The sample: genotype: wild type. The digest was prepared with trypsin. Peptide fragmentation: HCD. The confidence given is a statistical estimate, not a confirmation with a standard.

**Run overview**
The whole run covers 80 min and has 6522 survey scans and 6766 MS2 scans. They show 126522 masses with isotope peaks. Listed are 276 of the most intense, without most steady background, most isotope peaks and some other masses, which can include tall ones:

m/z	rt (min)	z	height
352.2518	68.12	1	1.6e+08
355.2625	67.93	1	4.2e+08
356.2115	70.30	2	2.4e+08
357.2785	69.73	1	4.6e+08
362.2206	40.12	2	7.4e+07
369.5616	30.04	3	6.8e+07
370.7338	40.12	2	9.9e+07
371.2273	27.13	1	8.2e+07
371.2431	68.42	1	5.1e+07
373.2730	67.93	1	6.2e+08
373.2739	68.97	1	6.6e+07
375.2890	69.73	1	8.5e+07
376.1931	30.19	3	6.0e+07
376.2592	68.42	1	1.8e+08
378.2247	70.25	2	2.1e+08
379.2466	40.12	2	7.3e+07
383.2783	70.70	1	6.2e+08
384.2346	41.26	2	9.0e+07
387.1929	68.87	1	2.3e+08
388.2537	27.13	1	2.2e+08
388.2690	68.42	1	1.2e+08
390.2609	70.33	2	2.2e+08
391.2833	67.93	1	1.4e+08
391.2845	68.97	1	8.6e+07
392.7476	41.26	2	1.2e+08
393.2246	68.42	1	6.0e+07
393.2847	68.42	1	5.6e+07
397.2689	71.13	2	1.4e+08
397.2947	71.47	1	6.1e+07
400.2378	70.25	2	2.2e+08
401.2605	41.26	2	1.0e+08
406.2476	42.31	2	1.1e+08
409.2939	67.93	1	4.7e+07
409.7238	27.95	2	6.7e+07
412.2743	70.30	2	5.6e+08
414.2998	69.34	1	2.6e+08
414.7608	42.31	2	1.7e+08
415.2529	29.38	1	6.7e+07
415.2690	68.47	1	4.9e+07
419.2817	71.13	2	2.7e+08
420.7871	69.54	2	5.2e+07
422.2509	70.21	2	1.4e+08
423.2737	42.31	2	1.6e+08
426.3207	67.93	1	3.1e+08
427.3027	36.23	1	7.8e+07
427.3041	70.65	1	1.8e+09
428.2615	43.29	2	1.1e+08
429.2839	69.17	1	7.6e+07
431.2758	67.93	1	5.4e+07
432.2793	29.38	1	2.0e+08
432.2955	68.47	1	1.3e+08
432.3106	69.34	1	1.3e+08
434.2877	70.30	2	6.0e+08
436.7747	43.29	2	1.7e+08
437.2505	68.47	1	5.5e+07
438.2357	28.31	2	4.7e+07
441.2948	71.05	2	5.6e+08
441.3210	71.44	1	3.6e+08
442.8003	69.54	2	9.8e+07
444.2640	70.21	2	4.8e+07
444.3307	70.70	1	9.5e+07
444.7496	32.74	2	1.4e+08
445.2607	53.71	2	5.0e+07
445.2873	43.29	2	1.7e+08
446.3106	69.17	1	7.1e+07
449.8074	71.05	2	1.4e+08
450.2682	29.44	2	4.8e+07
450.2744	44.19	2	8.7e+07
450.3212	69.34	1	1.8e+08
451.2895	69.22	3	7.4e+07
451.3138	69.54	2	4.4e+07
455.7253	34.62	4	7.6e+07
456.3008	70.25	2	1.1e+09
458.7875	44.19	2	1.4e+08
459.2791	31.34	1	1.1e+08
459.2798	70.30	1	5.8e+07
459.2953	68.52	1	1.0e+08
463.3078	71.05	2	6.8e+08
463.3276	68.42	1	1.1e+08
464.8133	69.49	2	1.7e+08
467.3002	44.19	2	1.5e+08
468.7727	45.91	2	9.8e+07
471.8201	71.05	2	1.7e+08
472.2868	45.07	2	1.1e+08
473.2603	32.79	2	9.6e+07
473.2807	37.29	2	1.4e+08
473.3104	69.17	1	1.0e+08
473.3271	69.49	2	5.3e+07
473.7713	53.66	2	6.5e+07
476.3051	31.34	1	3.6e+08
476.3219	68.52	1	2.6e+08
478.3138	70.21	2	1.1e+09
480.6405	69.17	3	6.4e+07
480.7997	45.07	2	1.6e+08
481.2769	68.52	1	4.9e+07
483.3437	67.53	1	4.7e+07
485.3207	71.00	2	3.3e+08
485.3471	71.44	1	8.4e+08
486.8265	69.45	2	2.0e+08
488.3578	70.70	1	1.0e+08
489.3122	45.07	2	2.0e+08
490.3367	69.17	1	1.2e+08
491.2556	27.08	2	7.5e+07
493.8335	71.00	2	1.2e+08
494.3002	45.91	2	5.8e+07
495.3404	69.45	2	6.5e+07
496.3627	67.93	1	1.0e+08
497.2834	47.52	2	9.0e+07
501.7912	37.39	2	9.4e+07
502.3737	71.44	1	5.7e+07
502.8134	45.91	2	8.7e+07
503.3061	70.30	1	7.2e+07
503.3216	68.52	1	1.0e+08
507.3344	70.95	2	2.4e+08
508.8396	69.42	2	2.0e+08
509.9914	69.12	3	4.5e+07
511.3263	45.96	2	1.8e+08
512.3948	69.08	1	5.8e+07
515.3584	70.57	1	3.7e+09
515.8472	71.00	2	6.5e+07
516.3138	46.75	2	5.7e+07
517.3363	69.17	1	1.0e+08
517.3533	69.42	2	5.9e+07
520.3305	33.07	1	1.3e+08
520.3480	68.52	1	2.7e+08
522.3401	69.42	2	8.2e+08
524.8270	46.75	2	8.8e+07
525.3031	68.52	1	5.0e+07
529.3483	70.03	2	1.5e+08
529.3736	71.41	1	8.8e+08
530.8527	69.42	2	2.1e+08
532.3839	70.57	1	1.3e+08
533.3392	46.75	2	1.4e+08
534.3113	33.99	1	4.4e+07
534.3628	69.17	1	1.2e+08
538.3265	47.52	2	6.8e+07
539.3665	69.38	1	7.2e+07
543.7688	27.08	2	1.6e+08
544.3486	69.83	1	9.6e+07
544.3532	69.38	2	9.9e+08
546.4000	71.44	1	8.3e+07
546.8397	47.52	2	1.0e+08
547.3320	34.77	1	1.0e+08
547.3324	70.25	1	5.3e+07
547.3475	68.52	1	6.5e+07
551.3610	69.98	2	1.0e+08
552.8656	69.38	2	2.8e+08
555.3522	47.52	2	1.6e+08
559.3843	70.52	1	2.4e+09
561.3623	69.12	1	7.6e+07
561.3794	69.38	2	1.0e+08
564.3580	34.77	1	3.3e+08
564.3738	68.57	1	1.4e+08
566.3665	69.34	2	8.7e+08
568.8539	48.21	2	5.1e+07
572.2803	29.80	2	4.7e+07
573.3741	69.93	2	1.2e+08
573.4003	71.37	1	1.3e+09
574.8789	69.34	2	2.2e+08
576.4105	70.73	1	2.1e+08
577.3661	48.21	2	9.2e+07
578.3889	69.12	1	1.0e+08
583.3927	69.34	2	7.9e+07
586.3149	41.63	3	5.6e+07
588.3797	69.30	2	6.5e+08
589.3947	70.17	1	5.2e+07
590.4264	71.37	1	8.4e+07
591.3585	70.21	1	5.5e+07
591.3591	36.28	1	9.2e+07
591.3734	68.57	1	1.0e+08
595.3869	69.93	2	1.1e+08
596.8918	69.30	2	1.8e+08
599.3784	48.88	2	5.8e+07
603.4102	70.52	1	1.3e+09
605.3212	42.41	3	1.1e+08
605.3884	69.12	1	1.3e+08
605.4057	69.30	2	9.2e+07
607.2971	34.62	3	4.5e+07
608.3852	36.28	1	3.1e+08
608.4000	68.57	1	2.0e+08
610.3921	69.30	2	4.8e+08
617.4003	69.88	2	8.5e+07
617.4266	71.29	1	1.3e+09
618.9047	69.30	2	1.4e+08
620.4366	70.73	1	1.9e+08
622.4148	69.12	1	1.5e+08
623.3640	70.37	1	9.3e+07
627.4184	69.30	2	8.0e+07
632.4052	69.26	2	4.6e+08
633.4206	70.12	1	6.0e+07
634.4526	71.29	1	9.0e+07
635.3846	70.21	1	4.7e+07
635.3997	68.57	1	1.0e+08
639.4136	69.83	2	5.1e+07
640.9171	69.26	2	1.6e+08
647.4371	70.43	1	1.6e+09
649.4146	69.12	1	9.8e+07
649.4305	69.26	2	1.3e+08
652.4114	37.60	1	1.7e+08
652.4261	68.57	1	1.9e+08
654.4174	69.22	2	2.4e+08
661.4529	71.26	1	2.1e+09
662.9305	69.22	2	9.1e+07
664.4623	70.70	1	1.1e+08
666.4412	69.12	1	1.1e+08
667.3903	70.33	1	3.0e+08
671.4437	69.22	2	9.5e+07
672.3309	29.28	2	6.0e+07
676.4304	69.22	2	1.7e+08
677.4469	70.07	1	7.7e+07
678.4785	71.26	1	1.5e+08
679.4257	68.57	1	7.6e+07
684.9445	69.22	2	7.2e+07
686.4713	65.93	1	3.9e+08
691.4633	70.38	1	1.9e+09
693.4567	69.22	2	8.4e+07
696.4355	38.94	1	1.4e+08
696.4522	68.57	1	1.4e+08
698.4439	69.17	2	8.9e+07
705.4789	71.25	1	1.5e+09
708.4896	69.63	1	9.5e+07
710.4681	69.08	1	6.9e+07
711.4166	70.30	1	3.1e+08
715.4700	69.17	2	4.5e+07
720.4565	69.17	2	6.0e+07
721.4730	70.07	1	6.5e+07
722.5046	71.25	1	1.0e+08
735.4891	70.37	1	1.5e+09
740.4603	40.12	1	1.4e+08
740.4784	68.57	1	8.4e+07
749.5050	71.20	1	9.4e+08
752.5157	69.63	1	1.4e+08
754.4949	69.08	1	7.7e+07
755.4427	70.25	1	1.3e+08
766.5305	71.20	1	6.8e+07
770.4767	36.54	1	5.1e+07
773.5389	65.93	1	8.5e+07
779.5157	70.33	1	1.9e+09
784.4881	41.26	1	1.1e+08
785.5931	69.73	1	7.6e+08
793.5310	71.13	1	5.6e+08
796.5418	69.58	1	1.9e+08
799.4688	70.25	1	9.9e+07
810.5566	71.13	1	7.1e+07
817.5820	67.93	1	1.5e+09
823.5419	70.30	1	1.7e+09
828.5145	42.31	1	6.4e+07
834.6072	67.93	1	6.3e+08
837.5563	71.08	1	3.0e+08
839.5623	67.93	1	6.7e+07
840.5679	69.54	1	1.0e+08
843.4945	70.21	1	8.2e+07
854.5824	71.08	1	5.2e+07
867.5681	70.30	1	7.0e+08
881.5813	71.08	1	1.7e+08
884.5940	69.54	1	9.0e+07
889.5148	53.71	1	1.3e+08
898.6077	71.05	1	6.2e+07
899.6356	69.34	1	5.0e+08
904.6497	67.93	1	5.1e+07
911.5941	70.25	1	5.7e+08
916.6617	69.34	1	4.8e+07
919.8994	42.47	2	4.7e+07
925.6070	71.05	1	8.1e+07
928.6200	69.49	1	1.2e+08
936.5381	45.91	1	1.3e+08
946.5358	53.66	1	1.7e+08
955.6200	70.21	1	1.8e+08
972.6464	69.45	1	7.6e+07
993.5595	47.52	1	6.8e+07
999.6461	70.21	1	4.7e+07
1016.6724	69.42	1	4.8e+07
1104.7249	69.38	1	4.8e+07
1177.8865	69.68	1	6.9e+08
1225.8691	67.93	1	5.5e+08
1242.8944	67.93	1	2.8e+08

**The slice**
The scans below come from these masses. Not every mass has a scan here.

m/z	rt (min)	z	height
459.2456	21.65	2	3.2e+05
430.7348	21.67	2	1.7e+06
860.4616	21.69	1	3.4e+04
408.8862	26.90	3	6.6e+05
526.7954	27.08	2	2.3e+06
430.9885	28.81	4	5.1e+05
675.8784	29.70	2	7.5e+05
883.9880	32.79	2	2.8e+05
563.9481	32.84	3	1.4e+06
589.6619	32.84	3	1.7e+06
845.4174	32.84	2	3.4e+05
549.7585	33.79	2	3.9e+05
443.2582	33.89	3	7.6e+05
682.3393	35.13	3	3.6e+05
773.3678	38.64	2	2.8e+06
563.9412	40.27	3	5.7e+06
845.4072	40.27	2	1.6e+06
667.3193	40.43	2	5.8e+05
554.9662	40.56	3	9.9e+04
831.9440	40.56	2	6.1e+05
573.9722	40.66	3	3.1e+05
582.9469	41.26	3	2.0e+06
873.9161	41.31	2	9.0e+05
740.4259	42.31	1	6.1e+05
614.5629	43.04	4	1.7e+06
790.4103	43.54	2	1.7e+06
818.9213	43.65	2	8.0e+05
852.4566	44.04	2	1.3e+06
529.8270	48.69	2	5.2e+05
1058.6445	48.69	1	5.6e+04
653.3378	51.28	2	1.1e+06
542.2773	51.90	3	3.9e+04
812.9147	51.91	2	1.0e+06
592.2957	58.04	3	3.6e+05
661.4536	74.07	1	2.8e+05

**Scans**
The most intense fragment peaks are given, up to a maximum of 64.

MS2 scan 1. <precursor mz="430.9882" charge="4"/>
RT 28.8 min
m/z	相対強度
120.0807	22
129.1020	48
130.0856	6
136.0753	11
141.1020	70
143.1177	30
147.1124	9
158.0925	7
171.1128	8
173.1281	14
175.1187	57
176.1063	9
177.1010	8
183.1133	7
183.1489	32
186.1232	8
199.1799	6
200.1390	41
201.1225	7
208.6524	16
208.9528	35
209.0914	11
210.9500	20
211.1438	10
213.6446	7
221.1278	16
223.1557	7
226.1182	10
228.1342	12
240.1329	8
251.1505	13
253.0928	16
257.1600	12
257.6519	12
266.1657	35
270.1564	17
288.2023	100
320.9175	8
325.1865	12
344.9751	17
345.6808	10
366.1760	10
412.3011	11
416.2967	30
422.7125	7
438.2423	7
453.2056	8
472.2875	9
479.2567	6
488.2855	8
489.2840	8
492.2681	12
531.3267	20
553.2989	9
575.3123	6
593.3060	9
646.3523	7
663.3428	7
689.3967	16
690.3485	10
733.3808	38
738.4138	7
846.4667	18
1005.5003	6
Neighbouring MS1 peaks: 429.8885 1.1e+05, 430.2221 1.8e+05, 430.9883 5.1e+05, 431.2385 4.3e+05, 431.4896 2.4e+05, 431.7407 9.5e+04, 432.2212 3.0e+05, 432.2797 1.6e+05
Top hit: [Carbamidomethyl]-KPLNIDHLSDDKLR (0.80)
Peak labels:
288.2023,y2
175.1187,y1
200.1390,y3-17^2+
733.3808,y6
266.1657,y4^2+
183.1489,int PL-28
416.2967,y3
531.3267,y4
846.4667,y7
208.6524,y3^2+
253.0928,int DH
173.1281,int LS-28
251.1505,int HL
325.1865,int PLN
492.2681,y8^2+
257.6519,y4-17^2+
257.1600,y4-18^2+
228.1342,int LN
366.1760,int IDH
211.1438,int PL
553.2989,int PLNID
453.2056,int DHLS
186.1232,b1
158.0925,y1-17
183.1133,int LS-18
646.3523,y5
223.1557,int HL-28
663.3428,y11^2+
201.1225,int LS
738.4138,b6
438.2423,b7^2+

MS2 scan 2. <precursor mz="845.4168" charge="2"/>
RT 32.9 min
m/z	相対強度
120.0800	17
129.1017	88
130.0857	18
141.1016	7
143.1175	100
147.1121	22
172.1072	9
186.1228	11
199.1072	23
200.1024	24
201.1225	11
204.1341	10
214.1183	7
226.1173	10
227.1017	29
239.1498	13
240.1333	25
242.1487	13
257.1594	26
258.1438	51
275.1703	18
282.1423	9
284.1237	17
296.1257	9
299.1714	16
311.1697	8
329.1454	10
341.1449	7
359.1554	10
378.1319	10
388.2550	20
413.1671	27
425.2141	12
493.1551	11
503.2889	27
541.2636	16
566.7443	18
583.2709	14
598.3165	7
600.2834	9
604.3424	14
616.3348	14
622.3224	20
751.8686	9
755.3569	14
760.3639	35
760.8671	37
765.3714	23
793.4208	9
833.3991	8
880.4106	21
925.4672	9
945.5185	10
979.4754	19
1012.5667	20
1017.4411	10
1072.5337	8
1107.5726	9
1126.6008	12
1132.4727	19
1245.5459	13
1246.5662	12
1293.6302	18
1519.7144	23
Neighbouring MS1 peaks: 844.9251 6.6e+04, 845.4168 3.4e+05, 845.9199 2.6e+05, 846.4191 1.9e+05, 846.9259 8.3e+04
Top hit: [Carbamidomethyl]-IPEGEKVDFDDIQK (0.90)
Peak labels:
143.1175,a1
129.1017,y1-18
258.1438,y2-17
760.8671,y13^2+ isotope
760.3639,y13^2+
503.2889,y4
413.1671,int PEGE
257.1594,y2-18
765.3714,y6
1519.7144,y13
147.1121,y1
880.4106,y7
388.2550,y3
979.4754,y8
130.0857,y1-17
1293.6302,y11
275.1703,y2
120.0800,F immonium
284.1237,int PEG
541.2636,int PEGEK
583.2709,b5
493.1551,int DFDD
378.1319,int DFD
793.4208,b7-17
751.8686,y13-17^2+
925.4672,b8
1107.5726,y9
1072.5337,b9

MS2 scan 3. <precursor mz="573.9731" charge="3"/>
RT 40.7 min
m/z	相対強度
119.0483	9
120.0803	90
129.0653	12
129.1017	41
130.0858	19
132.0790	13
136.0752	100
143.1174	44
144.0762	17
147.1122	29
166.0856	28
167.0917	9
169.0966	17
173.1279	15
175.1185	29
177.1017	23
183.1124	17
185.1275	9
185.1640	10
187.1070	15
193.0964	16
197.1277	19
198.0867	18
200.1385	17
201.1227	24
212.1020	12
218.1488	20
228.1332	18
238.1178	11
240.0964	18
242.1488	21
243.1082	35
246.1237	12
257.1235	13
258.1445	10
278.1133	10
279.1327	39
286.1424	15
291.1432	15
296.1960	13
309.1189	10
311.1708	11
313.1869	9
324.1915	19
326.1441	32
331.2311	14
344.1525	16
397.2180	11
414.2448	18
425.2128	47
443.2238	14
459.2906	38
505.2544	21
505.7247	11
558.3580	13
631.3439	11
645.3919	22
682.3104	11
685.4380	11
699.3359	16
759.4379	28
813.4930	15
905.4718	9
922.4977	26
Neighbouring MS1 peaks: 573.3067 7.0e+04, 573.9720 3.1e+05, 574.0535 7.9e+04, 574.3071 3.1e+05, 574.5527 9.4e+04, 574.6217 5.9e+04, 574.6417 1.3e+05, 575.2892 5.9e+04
Top hit: [Carbamidomethyl]-GQTVQQVYNSVGALAK (0.75)
Peak labels:
136.0752,Y immonium
425.2128,b4-18
129.1017,y1-18
459.2906,y5
243.1082,b2
326.1441,b3-18
147.1122,y1
759.4379,y8
922.4977,y9
201.1227,y2-17
645.3919,y7
242.1488,int GAL
218.1488,y2
130.0858,y1-17
228.1332,int VGA
200.1385,y2-18
699.3359,b6
344.1525,b3
331.2311,y3
443.2238,b4
558.3580,y6
682.3104,b6-17
313.1869,int GALA
905.4718,y9-17

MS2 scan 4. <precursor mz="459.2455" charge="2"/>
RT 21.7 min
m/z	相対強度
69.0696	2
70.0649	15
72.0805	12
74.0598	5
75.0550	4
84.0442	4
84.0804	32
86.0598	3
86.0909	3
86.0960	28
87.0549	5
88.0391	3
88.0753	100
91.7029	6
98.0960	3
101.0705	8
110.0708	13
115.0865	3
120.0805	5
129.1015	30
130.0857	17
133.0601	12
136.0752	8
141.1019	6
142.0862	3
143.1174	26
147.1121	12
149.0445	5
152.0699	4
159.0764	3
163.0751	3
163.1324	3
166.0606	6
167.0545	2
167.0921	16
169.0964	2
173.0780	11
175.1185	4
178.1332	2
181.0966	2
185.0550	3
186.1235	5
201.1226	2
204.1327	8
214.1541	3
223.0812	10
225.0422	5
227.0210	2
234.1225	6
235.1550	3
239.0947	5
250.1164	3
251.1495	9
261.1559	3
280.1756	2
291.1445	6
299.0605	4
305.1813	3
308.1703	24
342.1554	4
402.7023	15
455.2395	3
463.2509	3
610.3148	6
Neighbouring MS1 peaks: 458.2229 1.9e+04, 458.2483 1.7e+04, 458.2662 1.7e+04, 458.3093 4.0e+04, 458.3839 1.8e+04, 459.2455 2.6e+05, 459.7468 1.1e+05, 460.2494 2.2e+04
Top hit: IH[Carbamidomethyl]FGTTGK (0.80); else [Carbamidomethyl]-IHFGTTGK (0.10)
The doubt is over which residue is modified.
Peak labels for the leading candidate:
84.0804,K-17 immonium
129.1015,y1-18
86.0960,L/I immonium
308.1703,b2
130.0857,y1-17
402.7023,y7^2+
110.0708,H immonium
147.1121,y1
204.1327,y2
610.3148,y6
186.1235,y2-18
120.0805,F immonium
74.0598,T immonium
463.2509,y5
455.2395,b3
305.1813,y3
280.1756,a2

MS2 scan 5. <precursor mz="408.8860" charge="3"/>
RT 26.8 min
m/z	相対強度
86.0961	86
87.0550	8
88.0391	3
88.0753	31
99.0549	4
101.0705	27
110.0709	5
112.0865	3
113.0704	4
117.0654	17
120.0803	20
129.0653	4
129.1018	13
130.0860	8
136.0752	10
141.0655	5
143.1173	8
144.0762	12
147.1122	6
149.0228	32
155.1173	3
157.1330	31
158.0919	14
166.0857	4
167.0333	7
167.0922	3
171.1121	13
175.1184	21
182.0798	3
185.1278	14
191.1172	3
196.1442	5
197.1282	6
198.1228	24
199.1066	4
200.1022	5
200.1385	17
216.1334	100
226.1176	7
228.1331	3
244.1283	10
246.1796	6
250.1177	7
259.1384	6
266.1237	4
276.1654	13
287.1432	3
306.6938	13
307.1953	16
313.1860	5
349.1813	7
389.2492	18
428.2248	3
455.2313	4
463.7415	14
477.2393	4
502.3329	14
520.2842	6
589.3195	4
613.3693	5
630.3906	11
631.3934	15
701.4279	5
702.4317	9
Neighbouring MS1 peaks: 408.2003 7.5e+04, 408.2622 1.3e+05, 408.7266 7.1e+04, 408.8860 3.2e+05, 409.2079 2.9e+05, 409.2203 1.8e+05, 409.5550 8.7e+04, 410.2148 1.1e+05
Top hit: NALAH[Carbamidomethyl]ALQSSR (0.70)
Peak labels:
86.0961,L/I immonium
101.0705,Q immonium
175.1184,y1
463.7415,y8^2+
158.0919,a2
87.0550,a1
349.1813,y3
520.2842,y9^2+
313.1860,int ALQ
110.0709,H immonium
477.2393,y4
455.2313,y8-17^2+
428.2248,y7^2+
112.0865,R-17 immonium

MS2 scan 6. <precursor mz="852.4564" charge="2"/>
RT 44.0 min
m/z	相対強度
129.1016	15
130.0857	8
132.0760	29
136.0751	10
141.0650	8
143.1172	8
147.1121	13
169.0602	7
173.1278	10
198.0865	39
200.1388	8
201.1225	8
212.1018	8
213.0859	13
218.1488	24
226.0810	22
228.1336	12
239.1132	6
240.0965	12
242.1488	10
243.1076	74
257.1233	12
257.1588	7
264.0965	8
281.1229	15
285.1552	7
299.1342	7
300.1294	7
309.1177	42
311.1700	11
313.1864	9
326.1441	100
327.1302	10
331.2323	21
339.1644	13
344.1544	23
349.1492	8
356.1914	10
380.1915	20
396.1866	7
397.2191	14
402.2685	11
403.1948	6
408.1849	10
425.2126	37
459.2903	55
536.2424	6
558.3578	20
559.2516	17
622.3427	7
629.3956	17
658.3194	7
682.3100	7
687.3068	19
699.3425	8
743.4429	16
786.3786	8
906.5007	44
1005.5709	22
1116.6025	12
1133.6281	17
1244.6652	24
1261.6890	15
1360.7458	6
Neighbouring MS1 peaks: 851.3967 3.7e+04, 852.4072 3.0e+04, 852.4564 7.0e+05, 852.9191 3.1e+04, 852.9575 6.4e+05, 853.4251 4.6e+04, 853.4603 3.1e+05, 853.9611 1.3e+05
Top hit: [Carbamidomethyl]-GQTVQQVYNAVGALAK (0.65)
Peak labels:
326.1441,b3-18
243.1076,b2
459.2903,y5
906.5007,y9
425.2126,b4-18
1244.6652,y12-17
218.1488,y2
344.1544,b3
226.0810,b2-17
1005.5709,y10
331.2323,y3
558.3578,y6
629.3956,y7
1133.6281,y11
743.4429,y8
1261.6890,y12
129.1016,y1-18
147.1121,y1
1116.6025,y11-17
257.1233,int QQ
228.1336,int VQ
402.2685,y4
242.1488,int GAL
327.1302,b3-17
136.0751,Y immonium
356.1914,int VQQ
313.1864,int GALA
130.0857,y1-17
201.1225,y2-17
200.1388,y2-18
349.1492,int YNA
699.3425,b6
285.1552,int NAV
682.3100,b6-17
1360.7458,y13

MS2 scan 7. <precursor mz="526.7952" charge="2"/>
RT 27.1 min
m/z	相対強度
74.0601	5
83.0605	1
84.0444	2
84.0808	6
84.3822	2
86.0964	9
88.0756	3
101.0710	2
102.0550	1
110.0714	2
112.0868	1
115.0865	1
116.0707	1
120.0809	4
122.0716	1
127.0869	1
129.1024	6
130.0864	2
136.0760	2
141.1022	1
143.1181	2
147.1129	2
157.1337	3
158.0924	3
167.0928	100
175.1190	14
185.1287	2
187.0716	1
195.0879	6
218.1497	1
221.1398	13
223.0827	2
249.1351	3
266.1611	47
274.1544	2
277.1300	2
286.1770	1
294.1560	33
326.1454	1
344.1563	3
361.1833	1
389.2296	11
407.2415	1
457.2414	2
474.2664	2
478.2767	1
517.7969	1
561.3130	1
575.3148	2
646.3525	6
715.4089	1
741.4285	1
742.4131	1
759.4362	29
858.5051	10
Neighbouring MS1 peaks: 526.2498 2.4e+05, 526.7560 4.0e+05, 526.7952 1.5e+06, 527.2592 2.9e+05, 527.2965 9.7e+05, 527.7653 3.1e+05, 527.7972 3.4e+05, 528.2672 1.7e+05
Top hit: [Carbamidomethyl]-HVLATLGER (0.55); else H[Carbamidomethyl]VLATLGER (0.30)
The doubt is over which residue is modified.
Peak labels for the leading candidate:
167.0928,a1
266.1611,a2
294.1560,b2
759.4362,y7
175.1190,y1
389.2296,b3-18
858.5051,y8
86.0964,L/I immonium
646.3525,y6
195.0879,b1
74.0601,T immonium
157.1337,int LA-28
158.0924,y1-17
344.1563,y3-17
575.3148,y5
110.0714,H immonium
84.0444,E-18 immonium
474.2664,y4
185.1287,int LA
457.2414,y4-17
187.0716,int GE
112.0868,R-17 immonium
741.4285,y7-18
361.1833,y3
742.4131,y7-17
102.0550,E immonium
286.1770,int LAT
561.3130,b5-18
407.2415,b3
478.2767,b4

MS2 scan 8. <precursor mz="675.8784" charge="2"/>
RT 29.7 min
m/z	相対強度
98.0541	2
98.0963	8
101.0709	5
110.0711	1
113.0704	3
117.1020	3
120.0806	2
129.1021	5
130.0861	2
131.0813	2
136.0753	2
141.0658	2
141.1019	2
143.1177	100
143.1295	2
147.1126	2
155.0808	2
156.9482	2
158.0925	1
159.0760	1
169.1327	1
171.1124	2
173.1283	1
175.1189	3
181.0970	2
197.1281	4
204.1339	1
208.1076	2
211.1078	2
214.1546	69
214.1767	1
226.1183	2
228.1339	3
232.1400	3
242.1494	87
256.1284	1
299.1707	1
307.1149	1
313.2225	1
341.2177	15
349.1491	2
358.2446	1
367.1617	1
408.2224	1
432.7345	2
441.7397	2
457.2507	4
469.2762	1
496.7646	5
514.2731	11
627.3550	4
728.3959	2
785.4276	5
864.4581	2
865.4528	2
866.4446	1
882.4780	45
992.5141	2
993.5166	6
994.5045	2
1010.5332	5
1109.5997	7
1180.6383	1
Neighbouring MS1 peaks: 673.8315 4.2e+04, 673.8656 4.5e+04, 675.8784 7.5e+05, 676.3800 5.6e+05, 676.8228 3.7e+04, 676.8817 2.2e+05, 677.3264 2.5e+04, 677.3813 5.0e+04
Top hit: [Carbamidomethyl]-IAVQPGTLGPQGR (0.85)
Peak labels:
143.1177,a1
242.1494,b2
214.1546,a2
882.4780,y9
341.2177,b3
514.2731,y5
1109.5997,y11
993.5166,y10-17
1010.5332,y10
785.4276,y8
496.7646,y10-18^2+
101.0709,Q immonium
457.2507,y4
627.3550,y6
175.1189,y1
232.1400,y2
228.1339,int VQ
441.7397,y9^2+
865.4528,y9-17
728.3959,y7
131.0813,int GT-28
171.1124,b1
864.4581,y9-18
226.1183,int QP
432.7345,y9-18^2+
155.0808,int PG
141.0658,int GT-18
256.1284,int PGT
1180.6383,y12
158.0925,y1-17
313.2225,a3
299.1707,int AVQ
469.2762,b4
159.0760,int GT

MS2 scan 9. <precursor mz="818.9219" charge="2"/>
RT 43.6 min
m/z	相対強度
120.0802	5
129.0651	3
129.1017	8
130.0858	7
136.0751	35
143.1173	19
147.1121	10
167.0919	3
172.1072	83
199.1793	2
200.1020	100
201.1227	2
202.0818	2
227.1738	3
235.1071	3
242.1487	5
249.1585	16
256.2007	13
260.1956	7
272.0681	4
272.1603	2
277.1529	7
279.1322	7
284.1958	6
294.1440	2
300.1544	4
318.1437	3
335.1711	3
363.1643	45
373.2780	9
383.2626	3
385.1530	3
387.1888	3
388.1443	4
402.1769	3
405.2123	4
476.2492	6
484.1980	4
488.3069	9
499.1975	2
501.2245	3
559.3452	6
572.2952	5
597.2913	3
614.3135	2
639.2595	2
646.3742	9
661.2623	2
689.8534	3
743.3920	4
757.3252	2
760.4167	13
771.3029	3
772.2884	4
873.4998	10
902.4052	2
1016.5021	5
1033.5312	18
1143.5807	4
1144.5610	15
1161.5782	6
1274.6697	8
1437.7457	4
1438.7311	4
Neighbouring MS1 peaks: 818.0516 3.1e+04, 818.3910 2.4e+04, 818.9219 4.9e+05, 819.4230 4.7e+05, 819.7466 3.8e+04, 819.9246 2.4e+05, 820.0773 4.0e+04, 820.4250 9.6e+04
Top hit: [Carbamidomethyl]-AAYLQC[Carbamidomethyl]LNSADLLK (0.90)
Peak labels:
200.1020,b2
172.1072,a2
363.1643,b3
136.0751,Y immonium
1033.5312,y9
249.1585,int YL-28
1144.5610,y10-17
760.4167,y7
147.1121,y1
873.4998,y8
646.3742,y6
373.2780,y3
488.3069,y4
129.1017,y1-18
1274.6697,y11
277.1529,int YL
260.1956,y2
130.0858,y1-17
476.2492,b4
1161.5782,y10
559.3452,y5
572.2952,y10-18^2+
242.1487,int LQ
1016.5021,y9-17
388.1443,int NSAD
1437.7457,y12
743.3920,y7-17
300.1544,int ADL
405.2123,int YLQ
1143.5807,y10-18
227.1738,int LL
402.1769,int LQC[Carbamidomethyl]
335.1711,a3
387.1888,int SADL
235.1071,int AY
129.0651,b1
202.0818,int NS
199.1793,int LL-28

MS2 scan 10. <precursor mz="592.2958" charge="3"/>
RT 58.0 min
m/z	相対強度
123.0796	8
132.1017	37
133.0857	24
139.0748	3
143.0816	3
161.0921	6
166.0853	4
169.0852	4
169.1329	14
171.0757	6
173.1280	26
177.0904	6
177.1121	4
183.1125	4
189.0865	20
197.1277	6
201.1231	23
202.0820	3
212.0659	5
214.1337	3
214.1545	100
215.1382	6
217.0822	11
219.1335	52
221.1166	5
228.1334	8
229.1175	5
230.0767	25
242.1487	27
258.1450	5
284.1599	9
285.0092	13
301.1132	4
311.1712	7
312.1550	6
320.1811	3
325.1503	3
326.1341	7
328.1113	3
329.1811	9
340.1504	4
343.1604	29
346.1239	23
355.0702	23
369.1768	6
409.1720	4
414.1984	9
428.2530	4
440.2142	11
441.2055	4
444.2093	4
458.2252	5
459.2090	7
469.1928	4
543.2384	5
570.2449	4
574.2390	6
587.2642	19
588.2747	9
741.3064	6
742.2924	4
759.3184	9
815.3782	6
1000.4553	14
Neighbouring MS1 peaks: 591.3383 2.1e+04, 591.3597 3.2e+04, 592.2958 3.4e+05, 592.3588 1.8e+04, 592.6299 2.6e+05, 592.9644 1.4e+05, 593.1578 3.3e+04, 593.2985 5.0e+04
Top hit: [Carbamidomethyl]-AISEELDNALNDITSL (0.75)
Peak labels:
214.1545,a2
219.1335,y2
132.1017,y1
343.1604,int LDN
242.1487,b2
230.0767,int DN
346.1239,int SEE
201.1231,y2-18
189.0865,int TS
587.2642,b5
1000.4553,b9
440.2142,b4-18
217.0822,int SE
329.1811,b3
414.1984,int LDNA
228.1334,int LN
459.2090,int ISEE
311.1712,b3-18
171.0757,int TS-18
161.0921,int TS-28
197.1277,int IT-18
815.3782,b7
215.1382,int IT
229.1175,int LD
458.2252,b4
301.1132,int DNA
444.2093,int NDIT
320.1811,y3
202.0820,int DN-28
328.1113,int SEE-18

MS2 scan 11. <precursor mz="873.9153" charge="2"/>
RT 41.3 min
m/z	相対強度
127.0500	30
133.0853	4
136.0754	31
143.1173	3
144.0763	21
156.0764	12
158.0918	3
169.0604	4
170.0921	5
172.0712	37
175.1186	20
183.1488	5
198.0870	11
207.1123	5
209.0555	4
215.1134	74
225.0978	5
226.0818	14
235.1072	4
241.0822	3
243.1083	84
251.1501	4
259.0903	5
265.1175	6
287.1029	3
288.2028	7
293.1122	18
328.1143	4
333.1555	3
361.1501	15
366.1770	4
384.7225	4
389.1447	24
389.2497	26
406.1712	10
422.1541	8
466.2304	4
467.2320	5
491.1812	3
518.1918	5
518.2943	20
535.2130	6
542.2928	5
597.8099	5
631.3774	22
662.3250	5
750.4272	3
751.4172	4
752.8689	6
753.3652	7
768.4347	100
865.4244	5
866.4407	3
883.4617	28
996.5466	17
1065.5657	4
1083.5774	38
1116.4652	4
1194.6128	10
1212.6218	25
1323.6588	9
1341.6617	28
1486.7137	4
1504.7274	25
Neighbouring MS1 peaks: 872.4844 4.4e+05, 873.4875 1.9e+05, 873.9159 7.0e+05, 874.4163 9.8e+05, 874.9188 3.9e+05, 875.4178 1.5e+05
Top hit: [Carbamidomethyl]-NAYEESLDHLETLR (0.85)
Peak labels:
768.4347,y6
243.1083,b2
215.1134,a2
1083.5774,y9
172.0712,b1
136.0754,Y immonium
883.4617,y7
1341.6617,y11
389.2497,y3
1212.6218,y10
1504.7274,y12
389.1447,b3-17
631.3774,y5
144.0763,a1
518.2943,y4
175.1186,y1
293.1122,int YE
996.5466,y8
226.0818,b2-17
1194.6128,y10-18
406.1712,b3
1323.6588,y11-18
422.1541,int YEE
753.3652,y12^2+ isotope
288.2028,y2
752.8689,y12^2+
265.1175,int YE-28
535.2130,b4
225.0978,b2-18
518.1918,b4-17
597.8099,y10-18^2+
259.0903,int EE
542.2928,y9^2+
207.1123,int AY-28
662.3250,y11-18^2+
1486.7137,y12-18
1065.5657,y9-18
366.1770,int LDH
251.1501,int HL
1116.4652,b9
235.1072,int AY
158.0918,y1-17
866.4407,y7-17
750.4272,y6-18
241.0822,int EE-18

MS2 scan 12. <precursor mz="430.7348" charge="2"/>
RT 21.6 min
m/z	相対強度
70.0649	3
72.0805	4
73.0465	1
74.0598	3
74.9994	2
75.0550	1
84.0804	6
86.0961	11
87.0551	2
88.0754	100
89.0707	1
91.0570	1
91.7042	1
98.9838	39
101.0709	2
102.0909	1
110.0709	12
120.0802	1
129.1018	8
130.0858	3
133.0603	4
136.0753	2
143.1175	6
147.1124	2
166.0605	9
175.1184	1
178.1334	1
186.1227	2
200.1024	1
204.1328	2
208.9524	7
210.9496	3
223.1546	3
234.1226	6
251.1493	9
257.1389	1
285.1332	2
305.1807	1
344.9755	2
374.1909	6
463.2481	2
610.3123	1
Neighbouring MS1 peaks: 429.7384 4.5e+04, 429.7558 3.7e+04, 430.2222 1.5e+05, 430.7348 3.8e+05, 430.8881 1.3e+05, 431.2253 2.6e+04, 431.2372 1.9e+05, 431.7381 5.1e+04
Top hit: IHFGTTGK (0.99)
Peak labels:
110.0709,H immonium
86.0961,L/I immonium
251.1493,b2
129.1018,y1-18
84.0804,K-17 immonium
374.1909,y7^2+
223.1546,a2
130.0858,y1-17
74.0598,T immonium
147.1124,y1
186.1227,y2-18
204.1328,y2
463.2481,y5
610.3123,y6
305.1807,y3
120.0802,F immonium

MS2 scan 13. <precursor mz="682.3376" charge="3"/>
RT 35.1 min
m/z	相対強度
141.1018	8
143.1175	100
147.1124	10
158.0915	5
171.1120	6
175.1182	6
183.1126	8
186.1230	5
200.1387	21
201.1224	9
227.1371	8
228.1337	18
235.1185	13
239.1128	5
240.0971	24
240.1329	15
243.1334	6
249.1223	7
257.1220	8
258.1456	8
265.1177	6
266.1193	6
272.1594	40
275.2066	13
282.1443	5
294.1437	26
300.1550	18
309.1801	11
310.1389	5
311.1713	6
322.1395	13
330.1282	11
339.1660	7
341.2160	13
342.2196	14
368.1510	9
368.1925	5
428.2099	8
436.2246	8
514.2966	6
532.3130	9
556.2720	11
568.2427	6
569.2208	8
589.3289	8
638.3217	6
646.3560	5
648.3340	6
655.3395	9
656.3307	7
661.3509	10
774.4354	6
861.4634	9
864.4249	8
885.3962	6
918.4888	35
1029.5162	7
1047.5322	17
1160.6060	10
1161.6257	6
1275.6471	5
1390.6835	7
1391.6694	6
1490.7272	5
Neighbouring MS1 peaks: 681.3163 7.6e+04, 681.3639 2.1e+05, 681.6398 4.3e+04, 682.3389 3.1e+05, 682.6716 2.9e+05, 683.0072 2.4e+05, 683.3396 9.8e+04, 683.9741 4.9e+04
Top hit: [Carbamidomethyl]-LEQQVDDLEGSLEQEKK (0.85)
Peak labels:
143.1175,a1
272.1594,a2
918.4888,y8
200.1387,int QV-28
228.1337,int QV
300.1550,b2
1047.5322,y9
275.2066,y2
556.2720,b4
330.1282,int VDD
147.1124,y1
661.3509,y5
1160.6060,y10
861.4634,y7
655.3395,b5
201.1224,int SL
532.3130,y4
864.4249,y15-18^2+
428.2099,b3
183.1126,int SL-18
257.1220,int QQ
258.1456,y4-17^2+
1029.5162,y9-18
1390.6835,y12
774.4354,y6
243.1334,int LE
171.1120,b1
885.3962,b7
638.3217,y11^2+
514.2966,y4-18
282.1443,b2-18
1275.6471,y11

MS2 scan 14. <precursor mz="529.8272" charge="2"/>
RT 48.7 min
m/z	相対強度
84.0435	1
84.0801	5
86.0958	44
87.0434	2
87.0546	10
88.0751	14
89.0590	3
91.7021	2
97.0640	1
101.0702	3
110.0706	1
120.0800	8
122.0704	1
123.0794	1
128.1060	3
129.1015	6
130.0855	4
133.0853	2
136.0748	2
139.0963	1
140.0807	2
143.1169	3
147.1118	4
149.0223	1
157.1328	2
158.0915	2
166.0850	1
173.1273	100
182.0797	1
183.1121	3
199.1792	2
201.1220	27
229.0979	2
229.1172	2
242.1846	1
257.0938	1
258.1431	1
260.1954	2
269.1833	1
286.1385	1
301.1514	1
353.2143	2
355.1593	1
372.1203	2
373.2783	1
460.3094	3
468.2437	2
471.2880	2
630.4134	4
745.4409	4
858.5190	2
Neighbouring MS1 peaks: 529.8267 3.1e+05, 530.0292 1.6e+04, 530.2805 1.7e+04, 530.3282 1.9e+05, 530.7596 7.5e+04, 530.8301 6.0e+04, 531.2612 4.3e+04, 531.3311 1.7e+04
Top hit: SLLDGISLLK (0.99)
Peak labels:
173.1273,a2
86.0958,L/I immonium
201.1220,b2
129.1015,y1-18
84.0801,K-17 immonium
630.4134,y6
745.4409,y7
147.1118,y1
130.0855,y1-17
460.3094,y4
183.1121,b2-18
260.1954,y2
858.5190,y8
468.2437,b5-18
229.1172,int LD
286.1385,int LDG
242.1846,y2-18
258.1431,int GIS
373.2783,y3

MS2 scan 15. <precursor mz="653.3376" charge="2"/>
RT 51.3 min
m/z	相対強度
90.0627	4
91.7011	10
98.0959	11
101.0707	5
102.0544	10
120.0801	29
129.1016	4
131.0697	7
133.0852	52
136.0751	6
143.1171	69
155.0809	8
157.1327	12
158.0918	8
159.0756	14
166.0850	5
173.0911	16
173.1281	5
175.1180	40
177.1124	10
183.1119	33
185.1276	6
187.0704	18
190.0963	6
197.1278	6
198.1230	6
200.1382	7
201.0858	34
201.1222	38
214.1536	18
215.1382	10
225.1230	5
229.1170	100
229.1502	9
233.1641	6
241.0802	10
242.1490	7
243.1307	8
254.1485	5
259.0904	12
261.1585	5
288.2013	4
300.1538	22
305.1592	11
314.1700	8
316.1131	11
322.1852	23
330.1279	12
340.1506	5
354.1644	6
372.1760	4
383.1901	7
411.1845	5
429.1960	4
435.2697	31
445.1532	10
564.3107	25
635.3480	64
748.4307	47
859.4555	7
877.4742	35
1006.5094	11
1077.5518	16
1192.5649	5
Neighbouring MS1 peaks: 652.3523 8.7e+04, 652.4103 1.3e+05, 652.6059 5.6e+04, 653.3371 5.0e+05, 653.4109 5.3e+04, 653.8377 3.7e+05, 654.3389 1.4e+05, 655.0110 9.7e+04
Top hit: IDAEELAEIFR (0.99)
Peak labels:
229.1170,b2
635.3480,y5
748.4307,y6
175.1180,y1
201.1222,a2
877.4742,y7
201.0858,int AE
435.2697,y3
120.0801,F immonium
564.3107,y4
322.1852,y2
300.1538,b3
187.0704,int DA
173.0911,int AE-28
1077.5518,y9
159.0756,int DA-28
330.1279,int AEE
157.1327,int LA-28
259.0904,int EE
305.1592,y2-17
1006.5094,y8
316.1131,int DAE
445.1532,int DAEE
241.0802,int EE-18
215.1382,int EL-28
102.0544,E immonium
314.1700,int ELA
243.1307,int EL
158.0918,y1-17
859.4555,y7-18
233.1641,int IF-28
185.1276,int LA
354.1644,int EEL-18
225.1230,int EL-18
411.1845,b4-18
261.1585,int IF
429.1960,b4
372.1760,int EEL

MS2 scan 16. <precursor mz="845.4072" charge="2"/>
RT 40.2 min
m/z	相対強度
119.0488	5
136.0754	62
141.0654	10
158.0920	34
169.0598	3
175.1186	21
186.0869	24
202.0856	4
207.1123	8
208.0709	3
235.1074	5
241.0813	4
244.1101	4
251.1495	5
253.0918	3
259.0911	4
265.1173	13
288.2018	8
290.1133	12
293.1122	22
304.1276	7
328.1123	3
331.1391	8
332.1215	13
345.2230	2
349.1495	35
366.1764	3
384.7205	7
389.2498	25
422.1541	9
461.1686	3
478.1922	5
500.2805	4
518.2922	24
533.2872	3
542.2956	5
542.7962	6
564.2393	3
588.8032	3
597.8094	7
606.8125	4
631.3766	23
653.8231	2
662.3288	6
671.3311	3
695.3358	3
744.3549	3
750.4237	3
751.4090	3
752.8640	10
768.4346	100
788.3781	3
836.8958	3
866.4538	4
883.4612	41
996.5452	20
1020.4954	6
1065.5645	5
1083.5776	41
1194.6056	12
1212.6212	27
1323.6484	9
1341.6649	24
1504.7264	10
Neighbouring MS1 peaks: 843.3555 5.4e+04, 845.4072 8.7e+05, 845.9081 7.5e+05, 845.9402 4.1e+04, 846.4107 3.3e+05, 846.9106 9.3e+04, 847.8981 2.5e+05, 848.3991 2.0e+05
Against scan 11, the neutral mass is about 57.02 Da lighter. The peaks in common include that scan's y7, y8, y9, y9^2+, y10, y11, y12 and y12^2+. Moved by the same mass: scan 11's b2 to 186.0869, b3 to 349.1495, b4 to 478.1922.
Top hit: NAYEESLDHLETLR (0.99)
Peak labels:
768.4346,y6
136.0754,Y immonium
1083.5776,y9
883.4612,y7
349.1495,b3
158.0920,a2
1212.6212,y10
389.2498,y3
518.2922,y4
1341.6649,y11
186.0869,b2
631.3766,y5
293.1122,int YE
175.1186,y1
996.5452,y8
265.1173,int YE-28
332.1215,b3-17
1194.6056,y10-18
1504.7264,y12
752.8640,y12^2+
1323.6484,y11-18
422.1541,int YEE
288.2018,y2
331.1391,b3-18
207.1123,int AY-28
597.8094,y10-18^2+
662.3288,y11-18^2+
542.7962,y9^2+ isotope
542.2956,y9^2+
478.1922,b4
1065.5645,y9-18
235.1074,int AY
251.1495,int HL
241.0813,int EE-18
500.2805,y4-18
259.0911,int EE
606.8125,y10^2+
366.1764,int LDH
751.4090,y6-17
253.0918,int DH
836.8958,precursor-17^2+
671.3311,y11^2+
169.0598,b2-17
461.1686,b4-17
750.4237,y6-18
788.3781,y13^2+
533.2872,y9-18^2+
744.3549,y12-17^2+

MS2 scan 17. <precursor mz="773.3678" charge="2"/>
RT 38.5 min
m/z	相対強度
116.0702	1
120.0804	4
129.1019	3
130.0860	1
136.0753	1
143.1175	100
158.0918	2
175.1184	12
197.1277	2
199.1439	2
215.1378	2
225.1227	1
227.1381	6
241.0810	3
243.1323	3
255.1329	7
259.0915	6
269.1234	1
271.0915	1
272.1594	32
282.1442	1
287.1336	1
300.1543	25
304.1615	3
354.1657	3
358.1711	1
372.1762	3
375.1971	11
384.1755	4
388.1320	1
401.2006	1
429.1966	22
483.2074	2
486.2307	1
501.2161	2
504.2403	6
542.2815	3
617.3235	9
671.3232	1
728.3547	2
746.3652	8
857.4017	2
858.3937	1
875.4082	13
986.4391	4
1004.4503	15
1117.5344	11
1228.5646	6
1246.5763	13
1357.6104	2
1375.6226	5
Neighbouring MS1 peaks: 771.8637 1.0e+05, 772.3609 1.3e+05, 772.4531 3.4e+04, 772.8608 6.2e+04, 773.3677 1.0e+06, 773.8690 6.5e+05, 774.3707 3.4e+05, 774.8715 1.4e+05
Top hit: [Carbamidomethyl]-IEELEEEIEAER (0.45); else [Carbamidomethyl]-IEELEEELEAER (0.45)
The I/L forms fit the peaks equally well.
Peak labels for the leading candidate:
143.1175,a1
272.1594,a2
300.1543,b2
429.1966,b3
1004.4503,y8
875.4082,y7
1246.5763,y10
175.1184,y1
1117.5344,y9
375.1971,y3
617.3235,y5
746.3652,y6
504.2403,y4
1228.5646,y10-18
259.0915,int EE
1375.6226,y11
986.4391,y8-18
241.0810,int EE-18
243.1323,int EL
542.2815,b4
354.1657,int EEL-18
372.1762,int EEL
304.1615,y2
1357.6104,y11-18
857.4017,y7-18
158.0918,y1-17
215.1378,int EL-28
728.3547,y6-18
501.2161,int EELE
225.1227,int EL-18
282.1442,b2-18
486.2307,y4-18
671.3232,b5
388.1320,int EEE
401.2006,a3
358.1711,y3-17
287.1336,y2-17

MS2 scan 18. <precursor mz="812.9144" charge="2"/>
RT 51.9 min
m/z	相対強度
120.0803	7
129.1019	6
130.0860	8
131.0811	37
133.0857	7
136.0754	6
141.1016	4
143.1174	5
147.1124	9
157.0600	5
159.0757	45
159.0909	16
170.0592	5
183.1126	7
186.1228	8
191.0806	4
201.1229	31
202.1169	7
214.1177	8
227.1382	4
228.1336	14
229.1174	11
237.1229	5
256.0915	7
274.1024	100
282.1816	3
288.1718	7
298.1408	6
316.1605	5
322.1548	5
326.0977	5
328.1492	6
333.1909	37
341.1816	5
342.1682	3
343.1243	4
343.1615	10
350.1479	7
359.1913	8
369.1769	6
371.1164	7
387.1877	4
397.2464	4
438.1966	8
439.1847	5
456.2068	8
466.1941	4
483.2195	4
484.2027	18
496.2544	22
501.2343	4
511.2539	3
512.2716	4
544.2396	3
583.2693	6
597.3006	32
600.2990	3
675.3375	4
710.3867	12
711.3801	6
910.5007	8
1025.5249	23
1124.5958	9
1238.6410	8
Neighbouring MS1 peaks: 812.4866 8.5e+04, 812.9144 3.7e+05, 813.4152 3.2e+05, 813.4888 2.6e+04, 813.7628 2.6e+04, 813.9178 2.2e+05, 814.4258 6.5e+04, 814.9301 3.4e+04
Top hit: SADLNVDSIITYWK (0.99)
Peak labels:
274.1024,b3
159.0757,b2
333.1909,y2
131.0811,a2
597.3006,y4
201.1229,int SI
1025.5249,y8
496.2544,y3
484.2027,b5-17
159.0909,W immonium
228.1336,int LN
710.3867,y5
229.1174,int DL
343.1615,int DLN
147.1124,y1
1124.5958,y9
1238.6410,y10
186.1228,int NV-28
214.1177,int NV
130.0860,y1-17
910.5007,y7
359.1913,a4
256.0915,b3-18
183.1126,int SI-18
350.1479,int YW
583.2693,b6-17
369.1769,b4-18
136.0754,Y immonium
129.1019,y1-18
316.1605,y2-17
322.1548,int YW-28
387.1877,b4
483.2195,b5-18
501.2343,b5
600.2990,b6

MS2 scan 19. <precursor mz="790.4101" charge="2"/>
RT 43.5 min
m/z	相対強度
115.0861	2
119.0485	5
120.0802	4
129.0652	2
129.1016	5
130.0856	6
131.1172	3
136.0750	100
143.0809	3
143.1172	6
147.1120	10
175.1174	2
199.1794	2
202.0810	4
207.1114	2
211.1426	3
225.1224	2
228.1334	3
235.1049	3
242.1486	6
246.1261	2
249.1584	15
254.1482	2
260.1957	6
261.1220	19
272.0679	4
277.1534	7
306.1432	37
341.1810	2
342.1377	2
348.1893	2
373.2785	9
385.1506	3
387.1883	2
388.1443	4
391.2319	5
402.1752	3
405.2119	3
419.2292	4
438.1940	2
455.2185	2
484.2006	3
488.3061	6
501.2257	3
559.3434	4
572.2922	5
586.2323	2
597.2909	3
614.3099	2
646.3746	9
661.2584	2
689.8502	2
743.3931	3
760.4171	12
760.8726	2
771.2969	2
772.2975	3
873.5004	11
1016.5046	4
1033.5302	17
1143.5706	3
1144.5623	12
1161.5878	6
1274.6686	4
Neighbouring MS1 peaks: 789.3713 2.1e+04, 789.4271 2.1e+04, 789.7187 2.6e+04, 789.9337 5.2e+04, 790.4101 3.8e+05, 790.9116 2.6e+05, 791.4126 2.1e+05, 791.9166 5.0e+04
Against scan 9, this peptide measures about 57.02 Da lighter. Shared peaks include that scan's y4, y5, y6, y7, y8, y9, y10 and y11. Shifted by that mass: scan 9's b2 to 143.0809, b3 to 306.1432, b4 to 419.2292.
Top hit: AAYLQC[Carbamidomethyl]LNSADLLK (0.99)
Peak labels:
136.0750,Y immonium
306.1432,b3
1033.5302,y9
249.1584,int YL-28
760.4171,y7
1144.5623,y10-17
873.5004,y8
147.1120,y1
646.3746,y6
373.2785,y3
277.1534,int YL
242.1486,int LQ
130.0856,y1-17
260.1957,y2
488.3061,y4
1161.5878,y10
572.2922,y10-18^2+
129.1016,y1-18
391.2319,a4
419.2292,b4
1016.5046,y9-17
388.1443,int NSAD
1274.6686,y11
202.0810,int NS
559.3434,y5
743.3931,y7-17
143.0809,b2
405.2119,int YLQ
228.1334,int LN
235.1049,int AY
1143.5706,y10-18
348.1893,int AYL
207.1114,int AY-28
115.0861,a2
387.1883,int SADL

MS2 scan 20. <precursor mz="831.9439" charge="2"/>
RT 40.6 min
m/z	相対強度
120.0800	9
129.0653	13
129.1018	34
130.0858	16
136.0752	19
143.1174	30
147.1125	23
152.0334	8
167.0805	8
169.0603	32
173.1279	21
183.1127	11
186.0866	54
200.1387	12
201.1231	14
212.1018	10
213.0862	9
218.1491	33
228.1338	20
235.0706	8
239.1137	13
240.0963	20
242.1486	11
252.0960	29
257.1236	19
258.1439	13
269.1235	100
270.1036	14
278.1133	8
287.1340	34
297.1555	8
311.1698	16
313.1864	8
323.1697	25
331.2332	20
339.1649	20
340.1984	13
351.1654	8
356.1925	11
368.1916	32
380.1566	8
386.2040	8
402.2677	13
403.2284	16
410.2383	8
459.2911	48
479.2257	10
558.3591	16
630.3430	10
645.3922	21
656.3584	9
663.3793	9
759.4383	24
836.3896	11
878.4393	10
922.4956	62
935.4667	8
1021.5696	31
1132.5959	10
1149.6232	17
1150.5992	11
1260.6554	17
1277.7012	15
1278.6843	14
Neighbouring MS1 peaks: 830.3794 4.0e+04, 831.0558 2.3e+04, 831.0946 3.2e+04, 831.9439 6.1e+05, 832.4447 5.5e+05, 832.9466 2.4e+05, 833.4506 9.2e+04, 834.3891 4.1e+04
Top hit: GQTVQQVYNSVGALAK (0.99)
Peak labels:
269.1235,b3-18
922.4956,y9
186.0866,b2
459.2911,y5
129.1018,y1-18
287.1340,b3
218.1491,y2
368.1916,b4-18
169.0603,b2-17
1021.5696,y10
759.4383,y8
147.1125,y1
645.3922,y7
331.2332,y3
228.1338,int VQ
257.1236,int QQ
136.0752,Y immonium
1260.6554,y12-17
1149.6232,y11
558.3591,y6
130.0858,y1-17
201.1231,y2-17
129.0653,int GA
402.2677,y4
200.1387,y2-18
356.1925,int VQQ
242.1486,int GAL
1132.5959,y11-17
630.3430,y12-18^2+
313.1864,int GALA
386.2040,b4
278.1133,int YN

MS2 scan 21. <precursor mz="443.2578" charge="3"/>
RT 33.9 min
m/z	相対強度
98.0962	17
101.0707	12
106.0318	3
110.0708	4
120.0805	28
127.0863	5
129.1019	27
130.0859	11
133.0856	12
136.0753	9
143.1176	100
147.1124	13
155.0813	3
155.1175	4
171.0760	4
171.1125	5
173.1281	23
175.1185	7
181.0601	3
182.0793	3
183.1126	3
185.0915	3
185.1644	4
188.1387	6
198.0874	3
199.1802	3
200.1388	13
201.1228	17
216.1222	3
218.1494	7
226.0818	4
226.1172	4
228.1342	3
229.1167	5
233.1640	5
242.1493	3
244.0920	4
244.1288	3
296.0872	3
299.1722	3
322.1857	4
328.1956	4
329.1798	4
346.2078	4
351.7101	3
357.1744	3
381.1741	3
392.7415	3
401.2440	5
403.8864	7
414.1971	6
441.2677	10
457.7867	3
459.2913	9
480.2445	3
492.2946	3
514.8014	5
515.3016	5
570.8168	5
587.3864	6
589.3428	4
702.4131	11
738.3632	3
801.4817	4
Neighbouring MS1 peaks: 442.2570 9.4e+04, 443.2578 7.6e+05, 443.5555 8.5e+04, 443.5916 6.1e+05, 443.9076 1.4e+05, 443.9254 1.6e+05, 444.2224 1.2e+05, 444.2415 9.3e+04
Top hit: [Carbamidomethyl]-LQDLVDKLQAK (0.90)
Peak labels:
143.1176,a1
129.1019,y1-18
201.1228,y2-17
147.1124,y1
200.1388,y2-18
101.0707,Q immonium
130.0859,y1-17
702.4131,y6
459.2913,y4
218.1494,y2
587.3864,y5
414.1971,b3
570.8168,y10-17^2+
229.1167,int DL
515.3016,y9^2+
171.1125,b1
401.2440,y7^2+
329.1798,y3-17
801.4817,y7
328.1956,y3-18
244.0920,int QD
346.2078,y3
242.1493,int LQ
351.7101,y6^2+
457.7867,y8^2+
299.1722,b2
357.1744,int QDL
244.1288,int DK

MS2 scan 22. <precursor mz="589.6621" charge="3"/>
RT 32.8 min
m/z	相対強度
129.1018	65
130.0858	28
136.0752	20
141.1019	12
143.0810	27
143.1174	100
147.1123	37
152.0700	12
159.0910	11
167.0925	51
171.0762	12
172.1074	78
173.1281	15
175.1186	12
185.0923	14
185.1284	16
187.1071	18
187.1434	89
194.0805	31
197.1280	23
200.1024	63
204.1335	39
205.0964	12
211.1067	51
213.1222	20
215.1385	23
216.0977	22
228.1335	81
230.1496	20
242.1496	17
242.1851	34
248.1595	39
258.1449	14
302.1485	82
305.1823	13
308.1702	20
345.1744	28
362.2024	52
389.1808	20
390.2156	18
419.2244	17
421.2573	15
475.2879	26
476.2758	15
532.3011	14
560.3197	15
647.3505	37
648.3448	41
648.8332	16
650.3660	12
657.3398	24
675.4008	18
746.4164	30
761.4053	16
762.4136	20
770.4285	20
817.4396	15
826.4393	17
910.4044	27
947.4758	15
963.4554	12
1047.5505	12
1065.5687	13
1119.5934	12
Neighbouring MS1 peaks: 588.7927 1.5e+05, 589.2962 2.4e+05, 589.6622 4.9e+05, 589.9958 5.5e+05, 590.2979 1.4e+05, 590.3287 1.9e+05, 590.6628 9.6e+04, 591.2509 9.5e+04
Top hit: VQLLH[Carbamidomethyl]TQNTSLINTK (0.90)
Peak labels:
228.1335,b2
129.1018,y1-18
362.2024,y3
211.1067,b2-17
248.1595,y2
147.1123,y1
345.1744,y3-17
130.0858,y1-17
475.2879,y4
657.3398,y11^2+
230.1496,y2-18
770.4285,y13^2+
675.4008,y6
648.8332,y11-17^2+
421.2573,int LLH[Carbamidomethyl]
1119.5934,y10

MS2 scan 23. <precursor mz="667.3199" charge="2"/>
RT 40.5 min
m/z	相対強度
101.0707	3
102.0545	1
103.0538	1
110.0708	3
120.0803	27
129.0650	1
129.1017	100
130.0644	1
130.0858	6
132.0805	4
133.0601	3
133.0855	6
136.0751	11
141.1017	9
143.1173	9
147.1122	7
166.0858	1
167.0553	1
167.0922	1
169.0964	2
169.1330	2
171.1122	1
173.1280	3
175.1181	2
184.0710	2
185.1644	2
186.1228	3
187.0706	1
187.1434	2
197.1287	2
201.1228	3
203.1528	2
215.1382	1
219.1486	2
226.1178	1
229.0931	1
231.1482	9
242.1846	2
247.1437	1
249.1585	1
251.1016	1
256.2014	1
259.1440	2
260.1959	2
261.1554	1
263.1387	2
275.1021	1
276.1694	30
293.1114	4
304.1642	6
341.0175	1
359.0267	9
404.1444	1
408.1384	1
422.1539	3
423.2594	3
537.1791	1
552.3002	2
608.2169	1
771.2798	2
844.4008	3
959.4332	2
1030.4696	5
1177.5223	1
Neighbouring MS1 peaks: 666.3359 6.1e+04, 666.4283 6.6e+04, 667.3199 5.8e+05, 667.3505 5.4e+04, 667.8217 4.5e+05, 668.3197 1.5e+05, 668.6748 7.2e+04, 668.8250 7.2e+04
Top hit: [Carbamidomethyl]-VFADYEEYIK (0.70)
Peak labels:
129.1017,a1
276.1694,a2
120.0803,F immonium
136.0751,Y immonium
147.1122,y1
130.0858,y1-17
304.1642,b2
1030.4696,y8
293.1114,int YE
844.4008,y6
422.1539,int YEE
423.2594,y3
959.4332,y7
260.1959,y2
242.1846,y2-18
552.3002,y4
102.0545,E immonium
275.1021,int YE-18
187.0706,int AD
408.1384,int DYE
404.1444,int YEE-18
537.1791,int DYEE

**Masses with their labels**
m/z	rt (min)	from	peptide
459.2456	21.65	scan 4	IH[Carbamidomethyl]FGTTGK (site uncertain)
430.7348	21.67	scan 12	IHFGTTGK
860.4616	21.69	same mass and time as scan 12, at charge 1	IHFGTTGK
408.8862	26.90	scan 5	NALAH[Carbamidomethyl]ALQSSR (uncertain)
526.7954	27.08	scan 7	[Carbamidomethyl]-HVLATLGER (site uncertain)
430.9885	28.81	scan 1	[Carbamidomethyl]-KPLNIDHLSDDKLR (uncertain)
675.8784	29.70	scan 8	[Carbamidomethyl]-IAVQPGTLGPQGR
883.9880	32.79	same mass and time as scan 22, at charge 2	VQLLH[Carbamidomethyl]TQNTSLINTK
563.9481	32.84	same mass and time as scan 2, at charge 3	[Carbamidomethyl]-IPEGEKVDFDDIQK
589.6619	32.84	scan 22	VQLLH[Carbamidomethyl]TQNTSLINTK
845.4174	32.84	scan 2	[Carbamidomethyl]-IPEGEKVDFDDIQK
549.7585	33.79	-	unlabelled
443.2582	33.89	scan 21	[Carbamidomethyl]-LQDLVDKLQAK
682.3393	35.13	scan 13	[Carbamidomethyl]-LEQQVDDLEGSLEQEKK
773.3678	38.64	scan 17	[Carbamidomethyl]-IEELEEEIEAER (I or L uncertain)
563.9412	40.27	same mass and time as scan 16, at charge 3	NAYEESLDHLETLR
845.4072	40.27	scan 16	NAYEESLDHLETLR
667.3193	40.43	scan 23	[Carbamidomethyl]-VFADYEEYIK (uncertain)
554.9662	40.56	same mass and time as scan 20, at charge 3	GQTVQQVYNSVGALAK
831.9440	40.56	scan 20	GQTVQQVYNSVGALAK
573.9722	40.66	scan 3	[Carbamidomethyl]-GQTVQQVYNSVGALAK (uncertain)
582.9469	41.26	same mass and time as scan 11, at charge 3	[Carbamidomethyl]-NAYEESLDHLETLR
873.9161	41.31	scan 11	[Carbamidomethyl]-NAYEESLDHLETLR
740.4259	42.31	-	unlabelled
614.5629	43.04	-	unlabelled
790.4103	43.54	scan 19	AAYLQC[Carbamidomethyl]LNSADLLK
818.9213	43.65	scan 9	[Carbamidomethyl]-AAYLQC[Carbamidomethyl]LNSADLLK
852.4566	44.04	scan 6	[Carbamidomethyl]-GQTVQQVYNAVGALAK (uncertain)
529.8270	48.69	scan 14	SLLDGISLLK
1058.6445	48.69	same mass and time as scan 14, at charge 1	SLLDGISLLK
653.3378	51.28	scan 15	IDAEELAEIFR
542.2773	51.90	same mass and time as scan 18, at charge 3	SADLNVDSIITYWK
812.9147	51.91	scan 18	SADLNVDSIITYWK
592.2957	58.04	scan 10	[Carbamidomethyl]-AISEELDNALNDITSL (uncertain)
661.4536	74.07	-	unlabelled